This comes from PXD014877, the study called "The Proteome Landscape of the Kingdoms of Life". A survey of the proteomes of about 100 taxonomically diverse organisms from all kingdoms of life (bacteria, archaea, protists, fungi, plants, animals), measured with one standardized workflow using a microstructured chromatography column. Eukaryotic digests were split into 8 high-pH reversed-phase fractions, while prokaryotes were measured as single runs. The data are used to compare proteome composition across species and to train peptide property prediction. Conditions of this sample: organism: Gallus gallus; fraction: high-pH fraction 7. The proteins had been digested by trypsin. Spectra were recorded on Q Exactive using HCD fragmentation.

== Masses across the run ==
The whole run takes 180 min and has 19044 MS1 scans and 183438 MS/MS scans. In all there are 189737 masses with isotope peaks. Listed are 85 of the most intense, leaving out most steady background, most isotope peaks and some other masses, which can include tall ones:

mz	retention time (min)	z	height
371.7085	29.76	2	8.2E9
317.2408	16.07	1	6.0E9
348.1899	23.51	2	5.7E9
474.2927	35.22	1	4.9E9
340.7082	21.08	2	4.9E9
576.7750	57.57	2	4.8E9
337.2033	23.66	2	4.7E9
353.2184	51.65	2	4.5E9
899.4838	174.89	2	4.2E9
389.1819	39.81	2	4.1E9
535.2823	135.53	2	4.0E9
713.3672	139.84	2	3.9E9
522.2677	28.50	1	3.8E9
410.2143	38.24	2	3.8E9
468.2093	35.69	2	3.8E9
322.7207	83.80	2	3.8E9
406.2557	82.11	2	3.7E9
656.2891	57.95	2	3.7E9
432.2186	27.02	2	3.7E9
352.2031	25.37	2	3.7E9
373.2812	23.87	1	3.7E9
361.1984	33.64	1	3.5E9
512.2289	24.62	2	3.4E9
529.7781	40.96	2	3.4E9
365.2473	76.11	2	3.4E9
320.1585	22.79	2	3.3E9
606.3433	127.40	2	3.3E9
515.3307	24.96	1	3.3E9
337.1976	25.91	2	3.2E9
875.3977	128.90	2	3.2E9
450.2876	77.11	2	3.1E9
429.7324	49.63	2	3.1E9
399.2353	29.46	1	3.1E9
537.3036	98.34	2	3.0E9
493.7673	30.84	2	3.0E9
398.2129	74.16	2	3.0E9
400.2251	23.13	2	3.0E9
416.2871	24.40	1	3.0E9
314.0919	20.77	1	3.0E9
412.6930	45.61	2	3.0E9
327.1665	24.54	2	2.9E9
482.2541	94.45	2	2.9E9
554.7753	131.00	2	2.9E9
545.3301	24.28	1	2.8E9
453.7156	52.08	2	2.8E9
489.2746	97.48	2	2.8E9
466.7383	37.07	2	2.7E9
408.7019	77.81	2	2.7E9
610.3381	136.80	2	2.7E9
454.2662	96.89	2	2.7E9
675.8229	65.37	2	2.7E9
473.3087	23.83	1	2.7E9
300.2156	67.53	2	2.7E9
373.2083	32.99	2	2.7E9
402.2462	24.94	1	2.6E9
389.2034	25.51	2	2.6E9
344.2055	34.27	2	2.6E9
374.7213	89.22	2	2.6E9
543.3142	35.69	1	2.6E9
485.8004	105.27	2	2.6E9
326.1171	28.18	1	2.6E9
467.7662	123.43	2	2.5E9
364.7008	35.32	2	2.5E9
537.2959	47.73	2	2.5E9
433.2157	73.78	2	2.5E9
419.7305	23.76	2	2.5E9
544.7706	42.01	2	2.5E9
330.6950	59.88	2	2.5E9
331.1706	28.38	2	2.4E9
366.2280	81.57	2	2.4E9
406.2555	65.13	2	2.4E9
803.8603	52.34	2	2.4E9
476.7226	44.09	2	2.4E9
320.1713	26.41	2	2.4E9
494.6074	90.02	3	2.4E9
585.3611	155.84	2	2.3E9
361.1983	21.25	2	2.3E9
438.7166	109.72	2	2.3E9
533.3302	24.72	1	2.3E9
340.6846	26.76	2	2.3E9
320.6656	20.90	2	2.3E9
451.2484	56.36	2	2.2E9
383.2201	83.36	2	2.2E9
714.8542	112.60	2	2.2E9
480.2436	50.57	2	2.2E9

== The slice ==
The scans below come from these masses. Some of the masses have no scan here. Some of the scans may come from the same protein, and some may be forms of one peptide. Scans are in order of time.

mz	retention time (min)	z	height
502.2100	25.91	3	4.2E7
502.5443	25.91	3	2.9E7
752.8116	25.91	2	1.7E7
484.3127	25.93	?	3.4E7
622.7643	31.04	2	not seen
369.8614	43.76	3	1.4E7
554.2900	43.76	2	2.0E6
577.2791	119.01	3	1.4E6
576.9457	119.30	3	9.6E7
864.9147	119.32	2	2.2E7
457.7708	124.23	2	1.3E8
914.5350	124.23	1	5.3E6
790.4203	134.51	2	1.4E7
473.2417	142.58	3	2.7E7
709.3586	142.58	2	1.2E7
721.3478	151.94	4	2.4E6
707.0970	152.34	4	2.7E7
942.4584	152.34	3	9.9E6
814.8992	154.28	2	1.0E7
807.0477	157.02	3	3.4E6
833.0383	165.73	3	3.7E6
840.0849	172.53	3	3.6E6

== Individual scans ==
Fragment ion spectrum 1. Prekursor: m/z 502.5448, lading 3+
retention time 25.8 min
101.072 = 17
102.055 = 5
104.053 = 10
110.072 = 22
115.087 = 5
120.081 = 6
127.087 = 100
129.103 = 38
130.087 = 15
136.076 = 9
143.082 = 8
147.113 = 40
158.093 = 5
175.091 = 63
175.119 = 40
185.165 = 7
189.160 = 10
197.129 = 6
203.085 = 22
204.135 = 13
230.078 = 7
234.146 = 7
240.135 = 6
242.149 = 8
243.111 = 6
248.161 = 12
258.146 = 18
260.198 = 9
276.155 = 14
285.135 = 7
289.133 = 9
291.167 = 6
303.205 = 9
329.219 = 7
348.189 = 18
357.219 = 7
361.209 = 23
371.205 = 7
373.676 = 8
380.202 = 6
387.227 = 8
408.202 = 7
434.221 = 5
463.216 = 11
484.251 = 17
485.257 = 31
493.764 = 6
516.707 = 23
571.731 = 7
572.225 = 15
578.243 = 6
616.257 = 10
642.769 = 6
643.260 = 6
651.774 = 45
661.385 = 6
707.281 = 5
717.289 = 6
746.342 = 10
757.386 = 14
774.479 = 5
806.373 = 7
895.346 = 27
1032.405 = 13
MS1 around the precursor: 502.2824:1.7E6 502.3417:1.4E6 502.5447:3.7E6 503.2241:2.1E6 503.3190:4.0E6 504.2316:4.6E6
Proposed sequence: AMAAQHGMEDDGSGK at M+1
Probability: 99%
From: Gelsolin (GSN, O93510)
Interpreted peaks: 101.072 is immonium Q, 102.055 is immonium E, 104.053 is immonium M, 110.072 is immonium H, 115.087 is int. AA-CO, 129.103 is y1-H2O, 130.087 is y1-NH3, 143.082 is int. AA, 147.113 is y1, 175.091 is a2, 203.085 is b2, 204.135 is y2, 291.167 is y3, 348.189 is y4, 408.202 is int. AAQH, 463.216 is y5, 516.707 is y10++, 571.731 is y11-H2O++, 572.225 is y11-NH3++, 578.243 is y6, 616.257 is y12++, 642.769 is y13-H2O++, 643.260 is y13-NH3++, 651.774 is y13++, 707.281 is y7, 717.289 is y14++, 895.346 is y9, 1032.405 is y10

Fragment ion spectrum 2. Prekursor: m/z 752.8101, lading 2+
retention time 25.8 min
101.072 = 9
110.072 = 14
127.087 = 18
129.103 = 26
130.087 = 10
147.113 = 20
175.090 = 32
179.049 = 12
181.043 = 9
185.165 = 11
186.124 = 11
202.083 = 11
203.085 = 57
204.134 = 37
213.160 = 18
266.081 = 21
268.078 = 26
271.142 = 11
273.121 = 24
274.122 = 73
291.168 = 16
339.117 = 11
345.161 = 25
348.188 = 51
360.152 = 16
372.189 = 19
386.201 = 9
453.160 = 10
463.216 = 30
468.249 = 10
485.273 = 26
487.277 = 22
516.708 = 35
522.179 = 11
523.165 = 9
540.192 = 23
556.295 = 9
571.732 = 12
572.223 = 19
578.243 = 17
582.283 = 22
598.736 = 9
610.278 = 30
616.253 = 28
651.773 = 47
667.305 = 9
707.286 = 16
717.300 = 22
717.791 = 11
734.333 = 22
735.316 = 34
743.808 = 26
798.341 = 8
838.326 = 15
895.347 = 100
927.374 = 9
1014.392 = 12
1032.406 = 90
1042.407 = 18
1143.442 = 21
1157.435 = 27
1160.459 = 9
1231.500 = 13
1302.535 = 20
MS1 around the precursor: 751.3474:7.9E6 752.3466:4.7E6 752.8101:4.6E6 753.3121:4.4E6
Proposed sequence: AMAAQHGMEDDGSGK
Probability: 99%
From: Gelsolin (GSN, O93510)
Interpreted peaks: 101.072 is immonium Q, 110.072 is immonium H, 129.103 is y1-H2O, 130.087 is y1-NH3, 147.113 is y1, 175.090 is a2, 186.124 is y2-H2O, 202.083 is int. GSG, 203.085 is b2, 204.134 is y2, 271.142 is int. AAQ, 274.122 is b3, 291.168 is y3, 345.161 is b4, 348.188 is y4, 463.216 is y5, 516.708 is y10++, 571.732 is y11-H2O++, 572.223 is y11-NH3++, 578.243 is y6, 582.283 is a6, 610.278 is b6, 616.253 is y12++, 651.773 is y13++, 667.305 is b7, 707.286 is y7, 717.300 is y14++, 743.808 is precursor-H2O++, 798.341 is b8, 838.326 is y8, 895.347 is y9, 927.374 is b9, 1014.392 is y10-H2O, 1032.406 is y10, 1042.407 is b10, 1143.442 is y11-NH3, 1157.435 is b11, 1160.459 is y11, 1231.500 is y12, 1302.535 is y13

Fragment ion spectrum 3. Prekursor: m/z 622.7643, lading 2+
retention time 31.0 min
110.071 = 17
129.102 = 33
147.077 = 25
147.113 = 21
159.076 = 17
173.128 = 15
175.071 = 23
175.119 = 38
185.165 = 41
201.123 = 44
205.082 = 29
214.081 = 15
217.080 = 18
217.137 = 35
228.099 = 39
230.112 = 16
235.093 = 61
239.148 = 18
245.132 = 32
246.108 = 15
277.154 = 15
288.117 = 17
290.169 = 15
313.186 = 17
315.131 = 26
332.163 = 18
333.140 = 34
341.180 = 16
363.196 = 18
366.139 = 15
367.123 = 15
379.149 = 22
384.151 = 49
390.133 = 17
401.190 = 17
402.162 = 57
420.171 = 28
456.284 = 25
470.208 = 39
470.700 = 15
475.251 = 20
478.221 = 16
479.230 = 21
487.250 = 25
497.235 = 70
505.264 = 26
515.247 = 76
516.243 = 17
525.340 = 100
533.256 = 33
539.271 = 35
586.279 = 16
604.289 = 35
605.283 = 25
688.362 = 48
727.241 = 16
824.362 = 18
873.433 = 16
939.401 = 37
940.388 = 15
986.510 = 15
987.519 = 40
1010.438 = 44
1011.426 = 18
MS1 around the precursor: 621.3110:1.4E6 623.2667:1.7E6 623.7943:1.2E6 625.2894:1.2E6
Proposed sequence: VIGHC(+57.02)AGEDATD
Probability: 70%
From: Delta-6 fatty acid desaturase (FADS2, A6NAB8), if the peptide is right
Interpreted peaks: 110.071 is immonium H, 185.165 is a2, 217.080 is y2-H2O, 235.093 is y2, 288.117 is y3-H2O, 470.208 is b9++, 939.401 is b9, 1010.438 is b10

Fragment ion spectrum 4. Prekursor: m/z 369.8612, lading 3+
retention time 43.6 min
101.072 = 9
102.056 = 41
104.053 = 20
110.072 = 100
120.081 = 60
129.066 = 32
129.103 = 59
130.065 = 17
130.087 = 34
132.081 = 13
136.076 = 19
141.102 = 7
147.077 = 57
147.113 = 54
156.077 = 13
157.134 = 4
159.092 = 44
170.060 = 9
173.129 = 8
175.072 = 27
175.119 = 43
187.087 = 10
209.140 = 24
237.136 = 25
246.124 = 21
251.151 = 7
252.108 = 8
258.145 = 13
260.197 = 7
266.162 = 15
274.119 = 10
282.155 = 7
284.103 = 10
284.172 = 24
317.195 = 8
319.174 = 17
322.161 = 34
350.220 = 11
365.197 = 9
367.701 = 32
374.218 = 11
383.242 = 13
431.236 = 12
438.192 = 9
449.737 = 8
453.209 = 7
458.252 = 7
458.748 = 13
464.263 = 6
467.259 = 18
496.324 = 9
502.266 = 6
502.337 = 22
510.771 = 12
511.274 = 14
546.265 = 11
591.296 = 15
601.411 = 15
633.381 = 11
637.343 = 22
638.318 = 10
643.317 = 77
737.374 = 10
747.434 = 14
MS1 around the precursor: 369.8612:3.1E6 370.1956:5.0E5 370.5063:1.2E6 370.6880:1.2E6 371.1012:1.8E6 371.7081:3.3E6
Proposed sequence: SSWNHIVHK
Probability: 99%
From: Delta-6 fatty acid desaturase (FADS2, A6NAB8)
Interpreted peaks: 110.072 is immonium H, 129.103 is y1-H2O, 130.087 is y1-NH3, 147.077 is a2, 147.113 is y1, 159.092 is immonium W, 175.072 is b2, 266.162 is y2-H2O, 284.172 is y2, 317.195 is y5++, 350.220 is int. HIV, 374.218 is y6++, 383.242 is y3, 438.192 is int. WNH, 458.748 is y7-NH3++, 464.263 is int. NHIV, 467.259 is y7++, 496.324 is y4, 502.266 is y8-NH3++, 510.771 is y8++, 511.274 is y8++ isotope, 633.381 is y5, 747.434 is y6

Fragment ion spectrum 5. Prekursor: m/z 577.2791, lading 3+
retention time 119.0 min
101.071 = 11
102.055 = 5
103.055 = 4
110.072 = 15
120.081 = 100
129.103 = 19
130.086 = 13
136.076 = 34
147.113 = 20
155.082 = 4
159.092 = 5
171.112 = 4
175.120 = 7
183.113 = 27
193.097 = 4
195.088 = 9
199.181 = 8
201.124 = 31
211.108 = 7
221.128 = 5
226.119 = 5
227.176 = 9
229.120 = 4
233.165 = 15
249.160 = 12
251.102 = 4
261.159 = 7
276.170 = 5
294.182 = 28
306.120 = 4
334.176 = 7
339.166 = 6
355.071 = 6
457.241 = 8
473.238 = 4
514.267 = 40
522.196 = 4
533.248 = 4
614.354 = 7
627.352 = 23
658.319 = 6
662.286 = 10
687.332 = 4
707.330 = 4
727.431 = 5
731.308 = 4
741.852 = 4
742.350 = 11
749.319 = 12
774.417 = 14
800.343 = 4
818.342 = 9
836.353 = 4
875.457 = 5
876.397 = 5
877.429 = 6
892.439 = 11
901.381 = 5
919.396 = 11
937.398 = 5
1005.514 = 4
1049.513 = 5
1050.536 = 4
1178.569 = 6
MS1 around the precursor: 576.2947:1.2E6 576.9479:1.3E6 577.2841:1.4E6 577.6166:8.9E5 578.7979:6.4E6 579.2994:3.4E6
Proposed sequence: EVQGHESSTFLGYFK at M+1
Probability: 99%
From: Gelsolin (GSN, O93510)
Interpreted peaks: 101.071 is immonium Q, 102.055 is a1, 110.072 is immonium H, 120.081 is immonium F, 129.103 is y1-H2O, 130.086 is y1-NH3, 136.076 is immonium Y, 147.113 is y1, 171.112 is int. LG, 195.088 is int. GH, 201.124 is a2, 211.108 is b2-H2O, 229.120 is b2, 233.165 is int. FL-CO, 261.159 is int. FL, 276.170 is y2-H2O, 294.182 is y2, 334.176 is int. LGY, 339.166 is b3-H2O, 457.241 is y3, 473.238 is y8-NH3++, 514.267 is y4, 533.248 is b5-H2O, 627.352 is y5, 658.319 is y11++, 662.286 is b6-H2O, 741.852 is y13-H2O++, 742.350 is y13-NH3++, 749.319 is b7-H2O, 774.417 is y6, 836.353 is b8-H2O, 875.457 is y7, 937.398 is b9-H2O, 1049.513 is y9, 1178.569 is y10

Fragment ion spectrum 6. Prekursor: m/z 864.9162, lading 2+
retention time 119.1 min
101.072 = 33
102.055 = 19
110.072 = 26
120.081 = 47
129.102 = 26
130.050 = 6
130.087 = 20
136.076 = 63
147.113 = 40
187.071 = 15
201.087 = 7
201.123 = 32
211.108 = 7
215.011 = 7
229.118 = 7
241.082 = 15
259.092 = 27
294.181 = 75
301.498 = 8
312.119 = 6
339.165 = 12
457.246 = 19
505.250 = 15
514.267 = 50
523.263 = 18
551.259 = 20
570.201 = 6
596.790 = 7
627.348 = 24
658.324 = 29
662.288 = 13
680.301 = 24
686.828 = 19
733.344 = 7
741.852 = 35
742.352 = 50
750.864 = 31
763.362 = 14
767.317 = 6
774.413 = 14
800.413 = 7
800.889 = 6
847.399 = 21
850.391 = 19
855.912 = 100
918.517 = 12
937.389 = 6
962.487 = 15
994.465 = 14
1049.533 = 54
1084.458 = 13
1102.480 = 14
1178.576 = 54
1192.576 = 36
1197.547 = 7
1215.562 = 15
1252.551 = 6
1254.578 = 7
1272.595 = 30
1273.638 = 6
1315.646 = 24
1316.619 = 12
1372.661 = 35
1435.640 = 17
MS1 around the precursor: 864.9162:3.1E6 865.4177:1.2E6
Proposed sequence: EVQGHESSTFLGYFK
Probability: 99%
From: Gelsolin (GSN, O93510)
Interpreted peaks: 101.072 is immonium Q, 102.055 is a1, 110.072 is immonium H, 120.081 is immonium F, 129.102 is y1-H2O, 130.087 is y1-NH3, 136.076 is immonium Y, 147.113 is y1, 201.123 is a2, 211.108 is b2-H2O, 229.118 is b2, 294.181 is y2, 339.165 is b3-H2O, 457.246 is y3, 514.267 is y4, 523.263 is a5, 551.259 is b5, 627.348 is y5, 658.324 is y11++, 662.288 is b6-H2O, 680.301 is b6, 686.828 is y12++, 741.852 is y13-H2O++, 742.352 is y13-NH3++, 750.864 is y13++, 767.317 is b7, 774.413 is y6, 855.912 is precursor-H2O++, 937.389 is b9-H2O, 962.487 is y8, 1049.533 is y9, 1084.458 is b10-H2O, 1102.480 is b10, 1178.576 is y10, 1197.547 is b11-H2O, 1215.562 is b11, 1254.578 is b12-H2O, 1272.595 is b12, 1315.646 is y11, 1372.661 is y12, 1435.640 is b13

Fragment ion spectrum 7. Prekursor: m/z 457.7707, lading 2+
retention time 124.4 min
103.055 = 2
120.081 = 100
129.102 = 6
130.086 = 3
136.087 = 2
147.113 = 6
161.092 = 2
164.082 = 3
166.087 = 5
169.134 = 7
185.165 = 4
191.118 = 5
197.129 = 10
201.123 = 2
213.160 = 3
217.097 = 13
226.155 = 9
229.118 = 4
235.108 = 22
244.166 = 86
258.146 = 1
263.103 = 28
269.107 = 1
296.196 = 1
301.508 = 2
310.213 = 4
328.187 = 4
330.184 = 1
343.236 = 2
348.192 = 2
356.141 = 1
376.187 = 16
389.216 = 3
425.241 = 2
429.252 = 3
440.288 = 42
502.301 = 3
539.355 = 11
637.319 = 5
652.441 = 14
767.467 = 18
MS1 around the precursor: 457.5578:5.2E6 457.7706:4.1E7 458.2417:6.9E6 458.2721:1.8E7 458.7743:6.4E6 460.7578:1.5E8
Proposed sequence: FDLVPVPK
Probability: 99%
From: Gelsolin (GSN, O93510)
Interpreted peaks: 120.081 is immonium F, 129.102 is y1-H2O, 130.086 is y1-NH3, 147.113 is y1, 169.134 is int. VP-CO, 185.165 is int. LV-CO, 197.129 is int. VP, 201.123 is int. DL-CO, 213.160 is int. LV, 226.155 is y2-H2O, 229.118 is int. DL, 235.108 is a2, 244.166 is y2, 263.103 is b2, 296.196 is int. VPV, 310.213 is int. LVP, 328.187 is int. DLV, 343.236 is y3, 348.192 is a3, 376.187 is b3, 425.241 is int. DLVP, 440.288 is y4, 539.355 is y5, 652.441 is y6, 767.467 is y7

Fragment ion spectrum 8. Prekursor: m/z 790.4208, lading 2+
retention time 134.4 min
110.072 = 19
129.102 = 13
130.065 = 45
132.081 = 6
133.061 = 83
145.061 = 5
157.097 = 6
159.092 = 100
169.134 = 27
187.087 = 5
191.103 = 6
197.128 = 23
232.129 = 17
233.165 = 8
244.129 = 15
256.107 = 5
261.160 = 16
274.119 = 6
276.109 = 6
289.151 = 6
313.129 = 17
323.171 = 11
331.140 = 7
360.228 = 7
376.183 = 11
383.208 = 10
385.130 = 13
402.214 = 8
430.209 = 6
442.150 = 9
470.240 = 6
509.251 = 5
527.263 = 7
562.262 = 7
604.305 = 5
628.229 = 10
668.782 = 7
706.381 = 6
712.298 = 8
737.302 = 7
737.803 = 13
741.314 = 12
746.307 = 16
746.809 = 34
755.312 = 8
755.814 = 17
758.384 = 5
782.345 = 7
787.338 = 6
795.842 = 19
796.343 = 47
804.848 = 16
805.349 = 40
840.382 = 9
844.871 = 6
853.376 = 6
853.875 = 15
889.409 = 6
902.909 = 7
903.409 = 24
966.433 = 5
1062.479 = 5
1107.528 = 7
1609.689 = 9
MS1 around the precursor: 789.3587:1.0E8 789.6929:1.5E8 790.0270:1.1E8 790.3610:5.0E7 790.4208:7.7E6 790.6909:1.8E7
Proposed sequence: IFVLGESQPIEYGK
Probability: 50%
From: Delta-6 fatty acid desaturase (FADS2, A6NAB8), if the peptide is right
Interpreted peaks: 129.102 is y1-H2O, 233.165 is a2, 261.160 is b2, 360.228 is b3, 706.381 is y6, 1107.528 is y10

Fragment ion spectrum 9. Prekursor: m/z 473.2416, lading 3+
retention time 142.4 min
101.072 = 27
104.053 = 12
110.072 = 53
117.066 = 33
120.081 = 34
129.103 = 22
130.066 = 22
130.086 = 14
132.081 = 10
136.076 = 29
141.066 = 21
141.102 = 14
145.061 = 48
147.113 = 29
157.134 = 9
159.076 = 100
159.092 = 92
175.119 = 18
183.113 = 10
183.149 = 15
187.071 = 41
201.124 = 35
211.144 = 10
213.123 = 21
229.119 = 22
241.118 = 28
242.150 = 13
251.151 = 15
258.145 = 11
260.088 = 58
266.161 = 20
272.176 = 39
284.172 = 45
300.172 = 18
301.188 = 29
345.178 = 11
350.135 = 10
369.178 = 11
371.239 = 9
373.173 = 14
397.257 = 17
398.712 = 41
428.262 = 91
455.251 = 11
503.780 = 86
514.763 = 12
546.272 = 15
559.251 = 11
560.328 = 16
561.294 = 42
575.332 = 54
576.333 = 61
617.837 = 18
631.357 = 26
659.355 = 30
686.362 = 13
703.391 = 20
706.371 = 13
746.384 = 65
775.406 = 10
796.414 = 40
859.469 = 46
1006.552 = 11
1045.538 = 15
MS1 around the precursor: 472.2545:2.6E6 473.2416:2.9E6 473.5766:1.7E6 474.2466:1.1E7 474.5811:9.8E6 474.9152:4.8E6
Proposed sequence: SGDLWLDAYLHK
Probability: 99%
From: Delta-6 fatty acid desaturase (FADS2, A6NAB8)
Interpreted peaks: 110.072 is immonium H, 117.066 is a2, 129.103 is y1-H2O, 130.086 is y1-NH3, 136.076 is immonium Y, 145.061 is b2, 147.113 is y1, 159.092 is immonium W, 260.088 is b3, 266.161 is y2-H2O, 284.172 is y2, 345.178 is a4, 350.135 is int. DAY, 373.173 is b4, 397.257 is y3, 514.763 is y8-NH3++, 559.251 is b5, 631.357 is y5, 746.384 is y6, 859.469 is y7, 1045.538 is y8

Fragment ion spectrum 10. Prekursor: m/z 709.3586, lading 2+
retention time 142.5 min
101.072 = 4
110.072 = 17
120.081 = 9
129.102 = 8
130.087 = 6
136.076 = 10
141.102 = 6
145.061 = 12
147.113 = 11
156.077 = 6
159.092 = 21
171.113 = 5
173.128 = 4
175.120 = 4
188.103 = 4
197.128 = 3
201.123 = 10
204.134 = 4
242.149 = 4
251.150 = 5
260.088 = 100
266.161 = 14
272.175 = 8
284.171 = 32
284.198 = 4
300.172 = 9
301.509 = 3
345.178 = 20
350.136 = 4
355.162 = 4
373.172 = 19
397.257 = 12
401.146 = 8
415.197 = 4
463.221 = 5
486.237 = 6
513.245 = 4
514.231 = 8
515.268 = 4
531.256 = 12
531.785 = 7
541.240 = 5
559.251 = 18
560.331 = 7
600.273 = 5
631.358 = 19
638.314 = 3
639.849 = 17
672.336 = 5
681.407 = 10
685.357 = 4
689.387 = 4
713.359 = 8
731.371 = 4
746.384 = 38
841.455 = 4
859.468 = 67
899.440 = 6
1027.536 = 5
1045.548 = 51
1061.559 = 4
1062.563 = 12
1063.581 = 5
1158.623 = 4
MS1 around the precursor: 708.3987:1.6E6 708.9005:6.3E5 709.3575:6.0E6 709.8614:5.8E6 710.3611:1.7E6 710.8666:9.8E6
Same neutral mass as scan 9, in a different charge state and at about the same time. Recurring here: that scan's b5, y1, y2, y3, y5, y6, y7 and y8.
Proposed sequence: SGDLWLDAYLHK
Probability: 99%
From: Delta-6 fatty acid desaturase (FADS2, A6NAB8)
Interpreted peaks: 110.072 is immonium H, 129.102 is y1-H2O, 130.087 is y1-NH3, 136.076 is immonium Y, 145.061 is b2, 147.113 is y1, 159.092 is immonium W, 251.150 is int. LH, 260.088 is b3, 266.161 is y2-H2O, 272.175 is int. LW-CO, 284.171 is y2, 300.172 is int. LW, 345.178 is a4, 350.136 is int. DAY, 355.162 is b4-H2O, 373.172 is b4, 397.257 is y3, 415.197 is int. DLW, 463.221 is int. LDAY, 486.237 is int. WLDA, 531.256 is a5, 541.240 is b5-H2O, 559.251 is b5, 631.358 is y5, 672.336 is b6, 746.384 is y6, 841.455 is y7-H2O, 859.468 is y7, 1027.536 is y8-H2O, 1045.548 is y8, 1158.623 is y9

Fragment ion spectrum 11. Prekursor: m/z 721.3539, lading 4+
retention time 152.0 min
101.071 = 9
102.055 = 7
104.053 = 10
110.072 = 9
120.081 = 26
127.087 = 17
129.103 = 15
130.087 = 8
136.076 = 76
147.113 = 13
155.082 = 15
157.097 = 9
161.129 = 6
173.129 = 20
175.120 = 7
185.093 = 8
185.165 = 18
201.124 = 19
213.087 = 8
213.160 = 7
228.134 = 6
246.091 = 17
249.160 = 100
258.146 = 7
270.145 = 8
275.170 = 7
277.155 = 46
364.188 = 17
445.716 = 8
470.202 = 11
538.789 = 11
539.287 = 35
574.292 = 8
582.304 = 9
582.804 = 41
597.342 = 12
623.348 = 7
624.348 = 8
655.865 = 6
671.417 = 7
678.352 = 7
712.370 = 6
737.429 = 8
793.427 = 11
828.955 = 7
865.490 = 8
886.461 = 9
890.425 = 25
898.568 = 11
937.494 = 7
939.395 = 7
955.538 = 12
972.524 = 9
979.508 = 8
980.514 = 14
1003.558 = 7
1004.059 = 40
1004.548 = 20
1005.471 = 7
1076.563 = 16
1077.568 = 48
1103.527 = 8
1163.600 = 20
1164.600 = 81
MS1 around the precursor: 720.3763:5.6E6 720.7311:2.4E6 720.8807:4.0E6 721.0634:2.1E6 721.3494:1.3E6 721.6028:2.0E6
Proposed sequence: VIGHC(+57.02)AGEDATDAFQAFH(+57.02)INPSLVQK
Probability: 35%
From: Delta-6 fatty acid desaturase (FADS2, A6NAB8), if the peptide is right
Interpreted peaks: 101.071 is immonium Q, 102.055 is immonium E, 110.072 is immonium H, 120.081 is immonium F, 129.103 is y1-H2O, 130.087 is y1-NH3, 147.113 is y1, 185.165 is a2, 213.160 is b2, 258.146 is y2-NH3, 275.170 is y2, 470.202 is b9++, 655.865 is y11++, 671.417 is y6, 793.427 is y13++, 828.955 is y14++, 886.461 is y15++, 939.395 is b9

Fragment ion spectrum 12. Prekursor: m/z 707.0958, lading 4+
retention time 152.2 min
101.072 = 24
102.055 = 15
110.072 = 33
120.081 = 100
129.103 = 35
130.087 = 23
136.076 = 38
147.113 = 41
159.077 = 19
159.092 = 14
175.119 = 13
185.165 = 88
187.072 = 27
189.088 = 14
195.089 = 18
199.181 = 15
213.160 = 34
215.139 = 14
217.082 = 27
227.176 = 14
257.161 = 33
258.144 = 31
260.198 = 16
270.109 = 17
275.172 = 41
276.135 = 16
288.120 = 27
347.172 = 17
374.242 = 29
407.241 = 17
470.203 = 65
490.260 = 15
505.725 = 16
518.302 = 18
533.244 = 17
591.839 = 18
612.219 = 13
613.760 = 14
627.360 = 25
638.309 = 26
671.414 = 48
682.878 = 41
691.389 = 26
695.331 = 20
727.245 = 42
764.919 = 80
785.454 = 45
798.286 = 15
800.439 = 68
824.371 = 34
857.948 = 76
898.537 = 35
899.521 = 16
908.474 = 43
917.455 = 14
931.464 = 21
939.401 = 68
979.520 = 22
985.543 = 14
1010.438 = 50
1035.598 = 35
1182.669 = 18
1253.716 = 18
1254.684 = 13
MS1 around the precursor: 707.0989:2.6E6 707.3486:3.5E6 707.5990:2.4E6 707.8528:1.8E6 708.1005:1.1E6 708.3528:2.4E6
Proposed sequence: VIGHC(+57.02)AGEDATDAFQAFHINPSLVQK
Probability: 99%
From: Delta-6 fatty acid desaturase (FADS2, A6NAB8)
Interpreted peaks: 101.072 is immonium Q, 102.055 is immonium E, 110.072 is immonium H, 120.081 is immonium F, 129.103 is y1-H2O, 130.087 is y1-NH3, 147.113 is y1, 159.077 is int. GE-CO, 185.165 is a2, 187.072 is int. GE, 189.088 is int. TD-CO, 195.089 is int. GH, 213.160 is b2, 217.082 is int. TD, 257.161 is y2-H2O, 258.144 is y2-NH3, 270.109 is int. DAT-H2O, 275.172 is y2, 276.135 is int. FQ, 288.120 is int. DAT, 347.172 is int. AFQ, 374.242 is y3, 407.241 is b4, 470.203 is b9++, 505.725 is b10++, 518.302 is y9++, 591.839 is y10++, 613.760 is b12++, 627.360 is y11++, 638.309 is b6, 671.414 is y6, 682.878 is y12-NH3++, 691.389 is y12++, 695.331 is b7, 764.919 is y13++, 785.454 is y7, 800.439 is y14++, 824.371 is b8, 857.948 is y15++, 898.537 is y8, 908.474 is y16++, 939.401 is b9, 1010.438 is b10, 1035.598 is y9, 1182.669 is y10, 1253.716 is y11

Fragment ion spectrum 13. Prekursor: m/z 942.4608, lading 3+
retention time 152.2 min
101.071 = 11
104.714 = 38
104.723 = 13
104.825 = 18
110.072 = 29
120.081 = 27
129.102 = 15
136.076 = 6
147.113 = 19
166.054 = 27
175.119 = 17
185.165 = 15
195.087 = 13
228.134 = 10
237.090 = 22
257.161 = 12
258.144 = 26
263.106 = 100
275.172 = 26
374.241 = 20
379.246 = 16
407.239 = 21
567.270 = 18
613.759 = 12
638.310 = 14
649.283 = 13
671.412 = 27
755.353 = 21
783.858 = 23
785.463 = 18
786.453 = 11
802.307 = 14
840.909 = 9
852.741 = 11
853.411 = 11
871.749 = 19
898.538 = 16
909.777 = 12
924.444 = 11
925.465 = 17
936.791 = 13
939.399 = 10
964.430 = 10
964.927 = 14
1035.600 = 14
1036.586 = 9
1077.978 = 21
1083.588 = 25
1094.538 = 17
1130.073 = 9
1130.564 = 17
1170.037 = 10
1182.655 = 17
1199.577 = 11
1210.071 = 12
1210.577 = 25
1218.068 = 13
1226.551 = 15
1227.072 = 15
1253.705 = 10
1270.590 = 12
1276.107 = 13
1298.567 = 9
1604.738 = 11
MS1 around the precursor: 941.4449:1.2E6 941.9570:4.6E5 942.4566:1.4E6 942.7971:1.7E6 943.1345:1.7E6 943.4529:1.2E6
The same neutral mass as scan 12, at another charge and at about the same time. The peaks in common include that scan's y2, y3, y6, y7, y8, y9, y10 and y11.
Proposed sequence: VIGHC(+57.02)AGEDATDAFQAFHINPSLVQK
Probability: 99%
From: Delta-6 fatty acid desaturase (FADS2, A6NAB8)
Interpreted peaks: 101.071 is immonium Q, 110.072 is immonium H, 120.081 is immonium F, 129.102 is y1-H2O, 147.113 is y1, 185.165 is a2, 195.087 is int. GH, 228.134 is int. IN, 257.161 is y2-H2O, 258.144 is y2-NH3, 275.172 is y2, 374.241 is y3, 379.246 is a4, 407.239 is b4, 567.270 is b5, 613.759 is b12++, 638.310 is b6, 649.283 is b13++, 671.412 is y6, 785.463 is y7, 852.741 is y23+++, 871.749 is y24+++, 898.538 is y8, 936.791 is precursor-NH3+++, 939.399 is b9, 964.430 is b18++, 964.927 is b18++ isotope, 1035.600 is y9, 1077.978 is b20++, 1094.538 is y20++, 1130.073 is y21++, 1170.037 is b22++, 1182.655 is y10, 1210.071 is y22++, 1210.577 is y22++ isotope, 1218.068 is b23-NH3++, 1226.551 is b23++, 1253.705 is y11, 1276.107 is b24++

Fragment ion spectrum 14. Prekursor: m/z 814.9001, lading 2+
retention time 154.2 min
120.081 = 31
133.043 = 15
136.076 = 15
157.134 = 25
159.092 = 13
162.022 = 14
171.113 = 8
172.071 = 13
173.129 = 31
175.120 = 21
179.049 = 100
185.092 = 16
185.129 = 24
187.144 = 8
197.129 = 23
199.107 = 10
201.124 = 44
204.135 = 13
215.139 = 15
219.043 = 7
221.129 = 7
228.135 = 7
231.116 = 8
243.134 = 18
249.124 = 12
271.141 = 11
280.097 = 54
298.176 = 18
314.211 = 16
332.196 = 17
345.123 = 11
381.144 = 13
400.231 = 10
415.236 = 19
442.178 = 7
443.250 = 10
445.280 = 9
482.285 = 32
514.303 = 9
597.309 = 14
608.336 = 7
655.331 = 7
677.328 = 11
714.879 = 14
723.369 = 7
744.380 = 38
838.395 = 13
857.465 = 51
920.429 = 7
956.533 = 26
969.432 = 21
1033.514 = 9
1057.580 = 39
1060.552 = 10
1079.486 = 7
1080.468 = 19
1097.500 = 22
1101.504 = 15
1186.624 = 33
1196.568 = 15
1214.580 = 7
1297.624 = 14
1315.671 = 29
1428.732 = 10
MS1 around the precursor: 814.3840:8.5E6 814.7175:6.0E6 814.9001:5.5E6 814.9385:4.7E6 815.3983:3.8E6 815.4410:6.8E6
Proposed sequence: AIFTVQMDDYLQGK
Probability: 99%
From: Gelsolin (GSN, O93510)
Interpreted peaks: 120.081 is immonium F, 136.076 is immonium Y, 157.134 is a2, 185.129 is b2, 204.135 is y2, 332.196 is b3, 415.236 is b4-H2O, 445.280 is y4, 514.303 is b5-H2O, 608.336 is y5, 723.369 is y6, 838.395 is y7, 969.432 is y8, 1079.486 is y9-H2O, 1080.468 is y9-NH3, 1097.500 is y9, 1196.568 is y10, 1297.624 is b11

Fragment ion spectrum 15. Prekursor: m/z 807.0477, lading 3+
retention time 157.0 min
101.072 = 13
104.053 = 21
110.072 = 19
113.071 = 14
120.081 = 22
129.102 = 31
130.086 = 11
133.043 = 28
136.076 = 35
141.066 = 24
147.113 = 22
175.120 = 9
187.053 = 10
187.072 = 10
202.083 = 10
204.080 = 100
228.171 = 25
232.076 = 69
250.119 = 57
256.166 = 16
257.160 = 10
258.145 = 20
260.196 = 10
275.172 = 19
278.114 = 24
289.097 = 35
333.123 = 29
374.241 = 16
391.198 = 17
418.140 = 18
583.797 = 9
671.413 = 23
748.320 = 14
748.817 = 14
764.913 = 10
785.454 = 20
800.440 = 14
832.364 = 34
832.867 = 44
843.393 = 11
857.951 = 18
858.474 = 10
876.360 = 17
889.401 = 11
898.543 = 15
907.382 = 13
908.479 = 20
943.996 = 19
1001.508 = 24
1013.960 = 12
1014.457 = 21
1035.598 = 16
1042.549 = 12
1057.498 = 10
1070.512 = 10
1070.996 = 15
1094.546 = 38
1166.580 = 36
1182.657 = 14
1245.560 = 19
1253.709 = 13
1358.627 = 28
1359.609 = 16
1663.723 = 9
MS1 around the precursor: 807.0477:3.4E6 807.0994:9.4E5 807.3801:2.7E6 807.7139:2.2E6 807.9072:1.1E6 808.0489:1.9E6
Compared with scan 12, this peptide measures about 406.23 Da lighter. Shared peaks include scan 12's y8, y9, y10, y11, y13++, y14++, y15++ and y16++. Moved by the same mass: that scan's b6 to 232.076 (b2 here), b7 to 289.097 (b3 here), b8 to 418.140 (b4 here).
Proposed sequence: C(+57.02)AGEDATDAFQAFHINPSLVQK
Probability: 99%
From: Delta-6 fatty acid desaturase (FADS2, A6NAB8)
Interpreted peaks: 101.072 is immonium Q, 110.072 is immonium H, 120.081 is immonium F, 129.102 is y1-H2O, 130.086 is y1-NH3, 133.043 is a1, 147.113 is y1, 187.072 is int. GE, 204.080 is a2, 232.076 is b2, 257.160 is y2-H2O, 258.145 is y2-NH3, 275.172 is y2, 289.097 is b3, 374.241 is y3, 418.140 is b4, 671.413 is y6, 764.913 is y13++, 785.454 is y7, 800.440 is y14++, 857.951 is y15++, 898.543 is y8, 908.479 is y16++, 943.996 is y17++, 1001.508 is y18++, 1014.457 is b19-H2O++, 1035.598 is y9, 1094.546 is y20++, 1182.657 is y10, 1253.709 is y11

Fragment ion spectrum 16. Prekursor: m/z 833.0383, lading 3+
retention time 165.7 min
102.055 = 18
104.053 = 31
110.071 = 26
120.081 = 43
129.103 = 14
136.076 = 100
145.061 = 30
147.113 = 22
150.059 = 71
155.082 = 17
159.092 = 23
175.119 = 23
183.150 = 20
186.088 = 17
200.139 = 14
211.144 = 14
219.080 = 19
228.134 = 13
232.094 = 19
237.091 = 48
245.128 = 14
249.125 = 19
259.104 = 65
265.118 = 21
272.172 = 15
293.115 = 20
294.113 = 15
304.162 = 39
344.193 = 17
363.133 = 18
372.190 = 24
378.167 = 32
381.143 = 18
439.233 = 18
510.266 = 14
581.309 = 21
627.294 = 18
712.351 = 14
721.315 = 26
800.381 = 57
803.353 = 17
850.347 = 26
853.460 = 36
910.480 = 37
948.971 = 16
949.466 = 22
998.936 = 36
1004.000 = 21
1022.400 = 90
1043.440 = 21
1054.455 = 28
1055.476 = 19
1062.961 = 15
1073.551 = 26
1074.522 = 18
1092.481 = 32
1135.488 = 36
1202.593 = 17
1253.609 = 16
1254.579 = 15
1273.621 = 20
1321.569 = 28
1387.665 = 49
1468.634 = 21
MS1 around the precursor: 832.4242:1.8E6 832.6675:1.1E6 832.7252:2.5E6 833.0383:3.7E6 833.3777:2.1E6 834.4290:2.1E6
Proposed sequence: SGNLQYDLHFWLGDESSQDER at M+1
Probability: 98%
From: Gelsolin (GSN, O93510)
Interpreted peaks: 102.055 is immonium E, 110.071 is immonium H, 120.081 is immonium F, 136.076 is immonium Y, 145.061 is b2, 159.092 is immonium W, 175.119 is y1, 200.139 is int. NL-CO, 228.134 is int. NL, 259.104 is b3, 265.118 is y4-H2O++, 304.162 is y2, 344.193 is a4, 372.190 is b4, 721.315 is y6, 803.353 is y13++, 850.347 is y7, 998.936 is y16++, 1022.400 is y9, 1054.455 is y17-NH3++, 1062.961 is y17++, 1135.488 is y10, 1321.569 is y11, 1468.634 is y12

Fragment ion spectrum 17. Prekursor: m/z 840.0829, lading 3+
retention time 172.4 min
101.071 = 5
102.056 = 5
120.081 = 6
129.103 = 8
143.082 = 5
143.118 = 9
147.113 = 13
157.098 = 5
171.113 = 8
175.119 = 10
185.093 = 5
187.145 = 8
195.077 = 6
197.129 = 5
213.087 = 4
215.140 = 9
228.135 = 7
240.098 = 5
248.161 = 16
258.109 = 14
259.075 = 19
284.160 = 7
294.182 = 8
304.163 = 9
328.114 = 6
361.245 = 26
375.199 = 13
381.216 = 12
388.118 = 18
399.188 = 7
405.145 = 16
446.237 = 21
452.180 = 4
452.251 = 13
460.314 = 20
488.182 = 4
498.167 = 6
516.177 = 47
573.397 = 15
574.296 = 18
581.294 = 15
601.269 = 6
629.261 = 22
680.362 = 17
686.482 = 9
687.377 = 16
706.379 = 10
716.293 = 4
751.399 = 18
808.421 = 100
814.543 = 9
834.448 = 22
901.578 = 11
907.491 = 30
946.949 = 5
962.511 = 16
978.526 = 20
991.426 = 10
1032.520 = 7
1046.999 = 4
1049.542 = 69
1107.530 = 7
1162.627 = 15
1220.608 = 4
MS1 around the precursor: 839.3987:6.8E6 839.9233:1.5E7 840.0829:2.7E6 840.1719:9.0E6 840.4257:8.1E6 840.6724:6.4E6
Proposed sequence: DPDVNM(+15.99)LHIFVLGESQPIEYGK at M+1
Probability: 75%
From: Delta-6 fatty acid desaturase (FADS2, A6NAB8), if the peptide is right
Interpreted peaks: 101.071 is immonium Q, 102.056 is immonium E, 120.081 is immonium F, 129.103 is y1-H2O, 147.113 is y1, 185.093 is a2, 195.077 is b2-H2O, 213.087 is b2, 328.114 is b3, 706.379 is y6, 834.448 is y7, 1107.530 is y10, 1220.608 is y11

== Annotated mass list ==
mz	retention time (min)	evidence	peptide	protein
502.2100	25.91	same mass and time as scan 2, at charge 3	AMAAQHGMEDDGSGK	GSN
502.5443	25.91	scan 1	AMAAQHGMEDDGSGK at M+1	GSN
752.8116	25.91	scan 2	AMAAQHGMEDDGSGK	GSN
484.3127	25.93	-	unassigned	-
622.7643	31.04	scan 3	VIGHC(+57.02)AGEDATD (uncertain)	FADS2, if the peptide is right
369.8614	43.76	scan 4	SSWNHIVHK	FADS2
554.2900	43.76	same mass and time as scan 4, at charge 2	SSWNHIVHK	FADS2
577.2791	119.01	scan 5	EVQGHESSTFLGYFK at M+1	GSN
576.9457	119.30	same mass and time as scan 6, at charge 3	EVQGHESSTFLGYFK	GSN
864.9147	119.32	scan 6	EVQGHESSTFLGYFK	GSN
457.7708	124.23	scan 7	FDLVPVPK	GSN
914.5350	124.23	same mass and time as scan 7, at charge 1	FDLVPVPK	GSN
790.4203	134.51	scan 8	IFVLGESQPIEYGK (uncertain)	FADS2, if the peptide is right
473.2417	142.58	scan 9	SGDLWLDAYLHK	FADS2
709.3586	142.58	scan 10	SGDLWLDAYLHK	FADS2
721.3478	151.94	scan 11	VIGHC(+57.02)AGEDATDAFQAFH(+57.02)INPSLVQK (only a guess)	FADS2, if the peptide is right
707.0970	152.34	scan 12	VIGHC(+57.02)AGEDATDAFQAFHINPSLVQK	FADS2
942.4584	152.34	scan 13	VIGHC(+57.02)AGEDATDAFQAFHINPSLVQK	FADS2
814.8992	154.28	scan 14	AIFTVQMDDYLQGK	GSN
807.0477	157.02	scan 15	C(+57.02)AGEDATDAFQAFHINPSLVQK	FADS2
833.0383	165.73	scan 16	SGNLQYDLHFWLGDESSQDER at M+1	GSN
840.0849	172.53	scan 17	DPDVNM(+15.99)LHIFVLGESQPIEYGK at M+1 (uncertain)	FADS2, if the peptide is right

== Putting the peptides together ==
- Scans 1, 2, 5, 6, 7, 14 and 16: 5 peptides of Gelsolin (GSN, O93510). These scans cover residues 72-79, 101-121, 125-138, 144-158 and 428-442 of its 778 residues.
- Scans 4, 9, 10, 12, 13 and 15: 4 peptides of Delta-6 fatty acid desaturase (FADS2, A6NAB8). These scans cover residues 59-84, 191-199 and 433-444 of its 444 residues. Scans 3, 8, 11 and 17 may belong here too.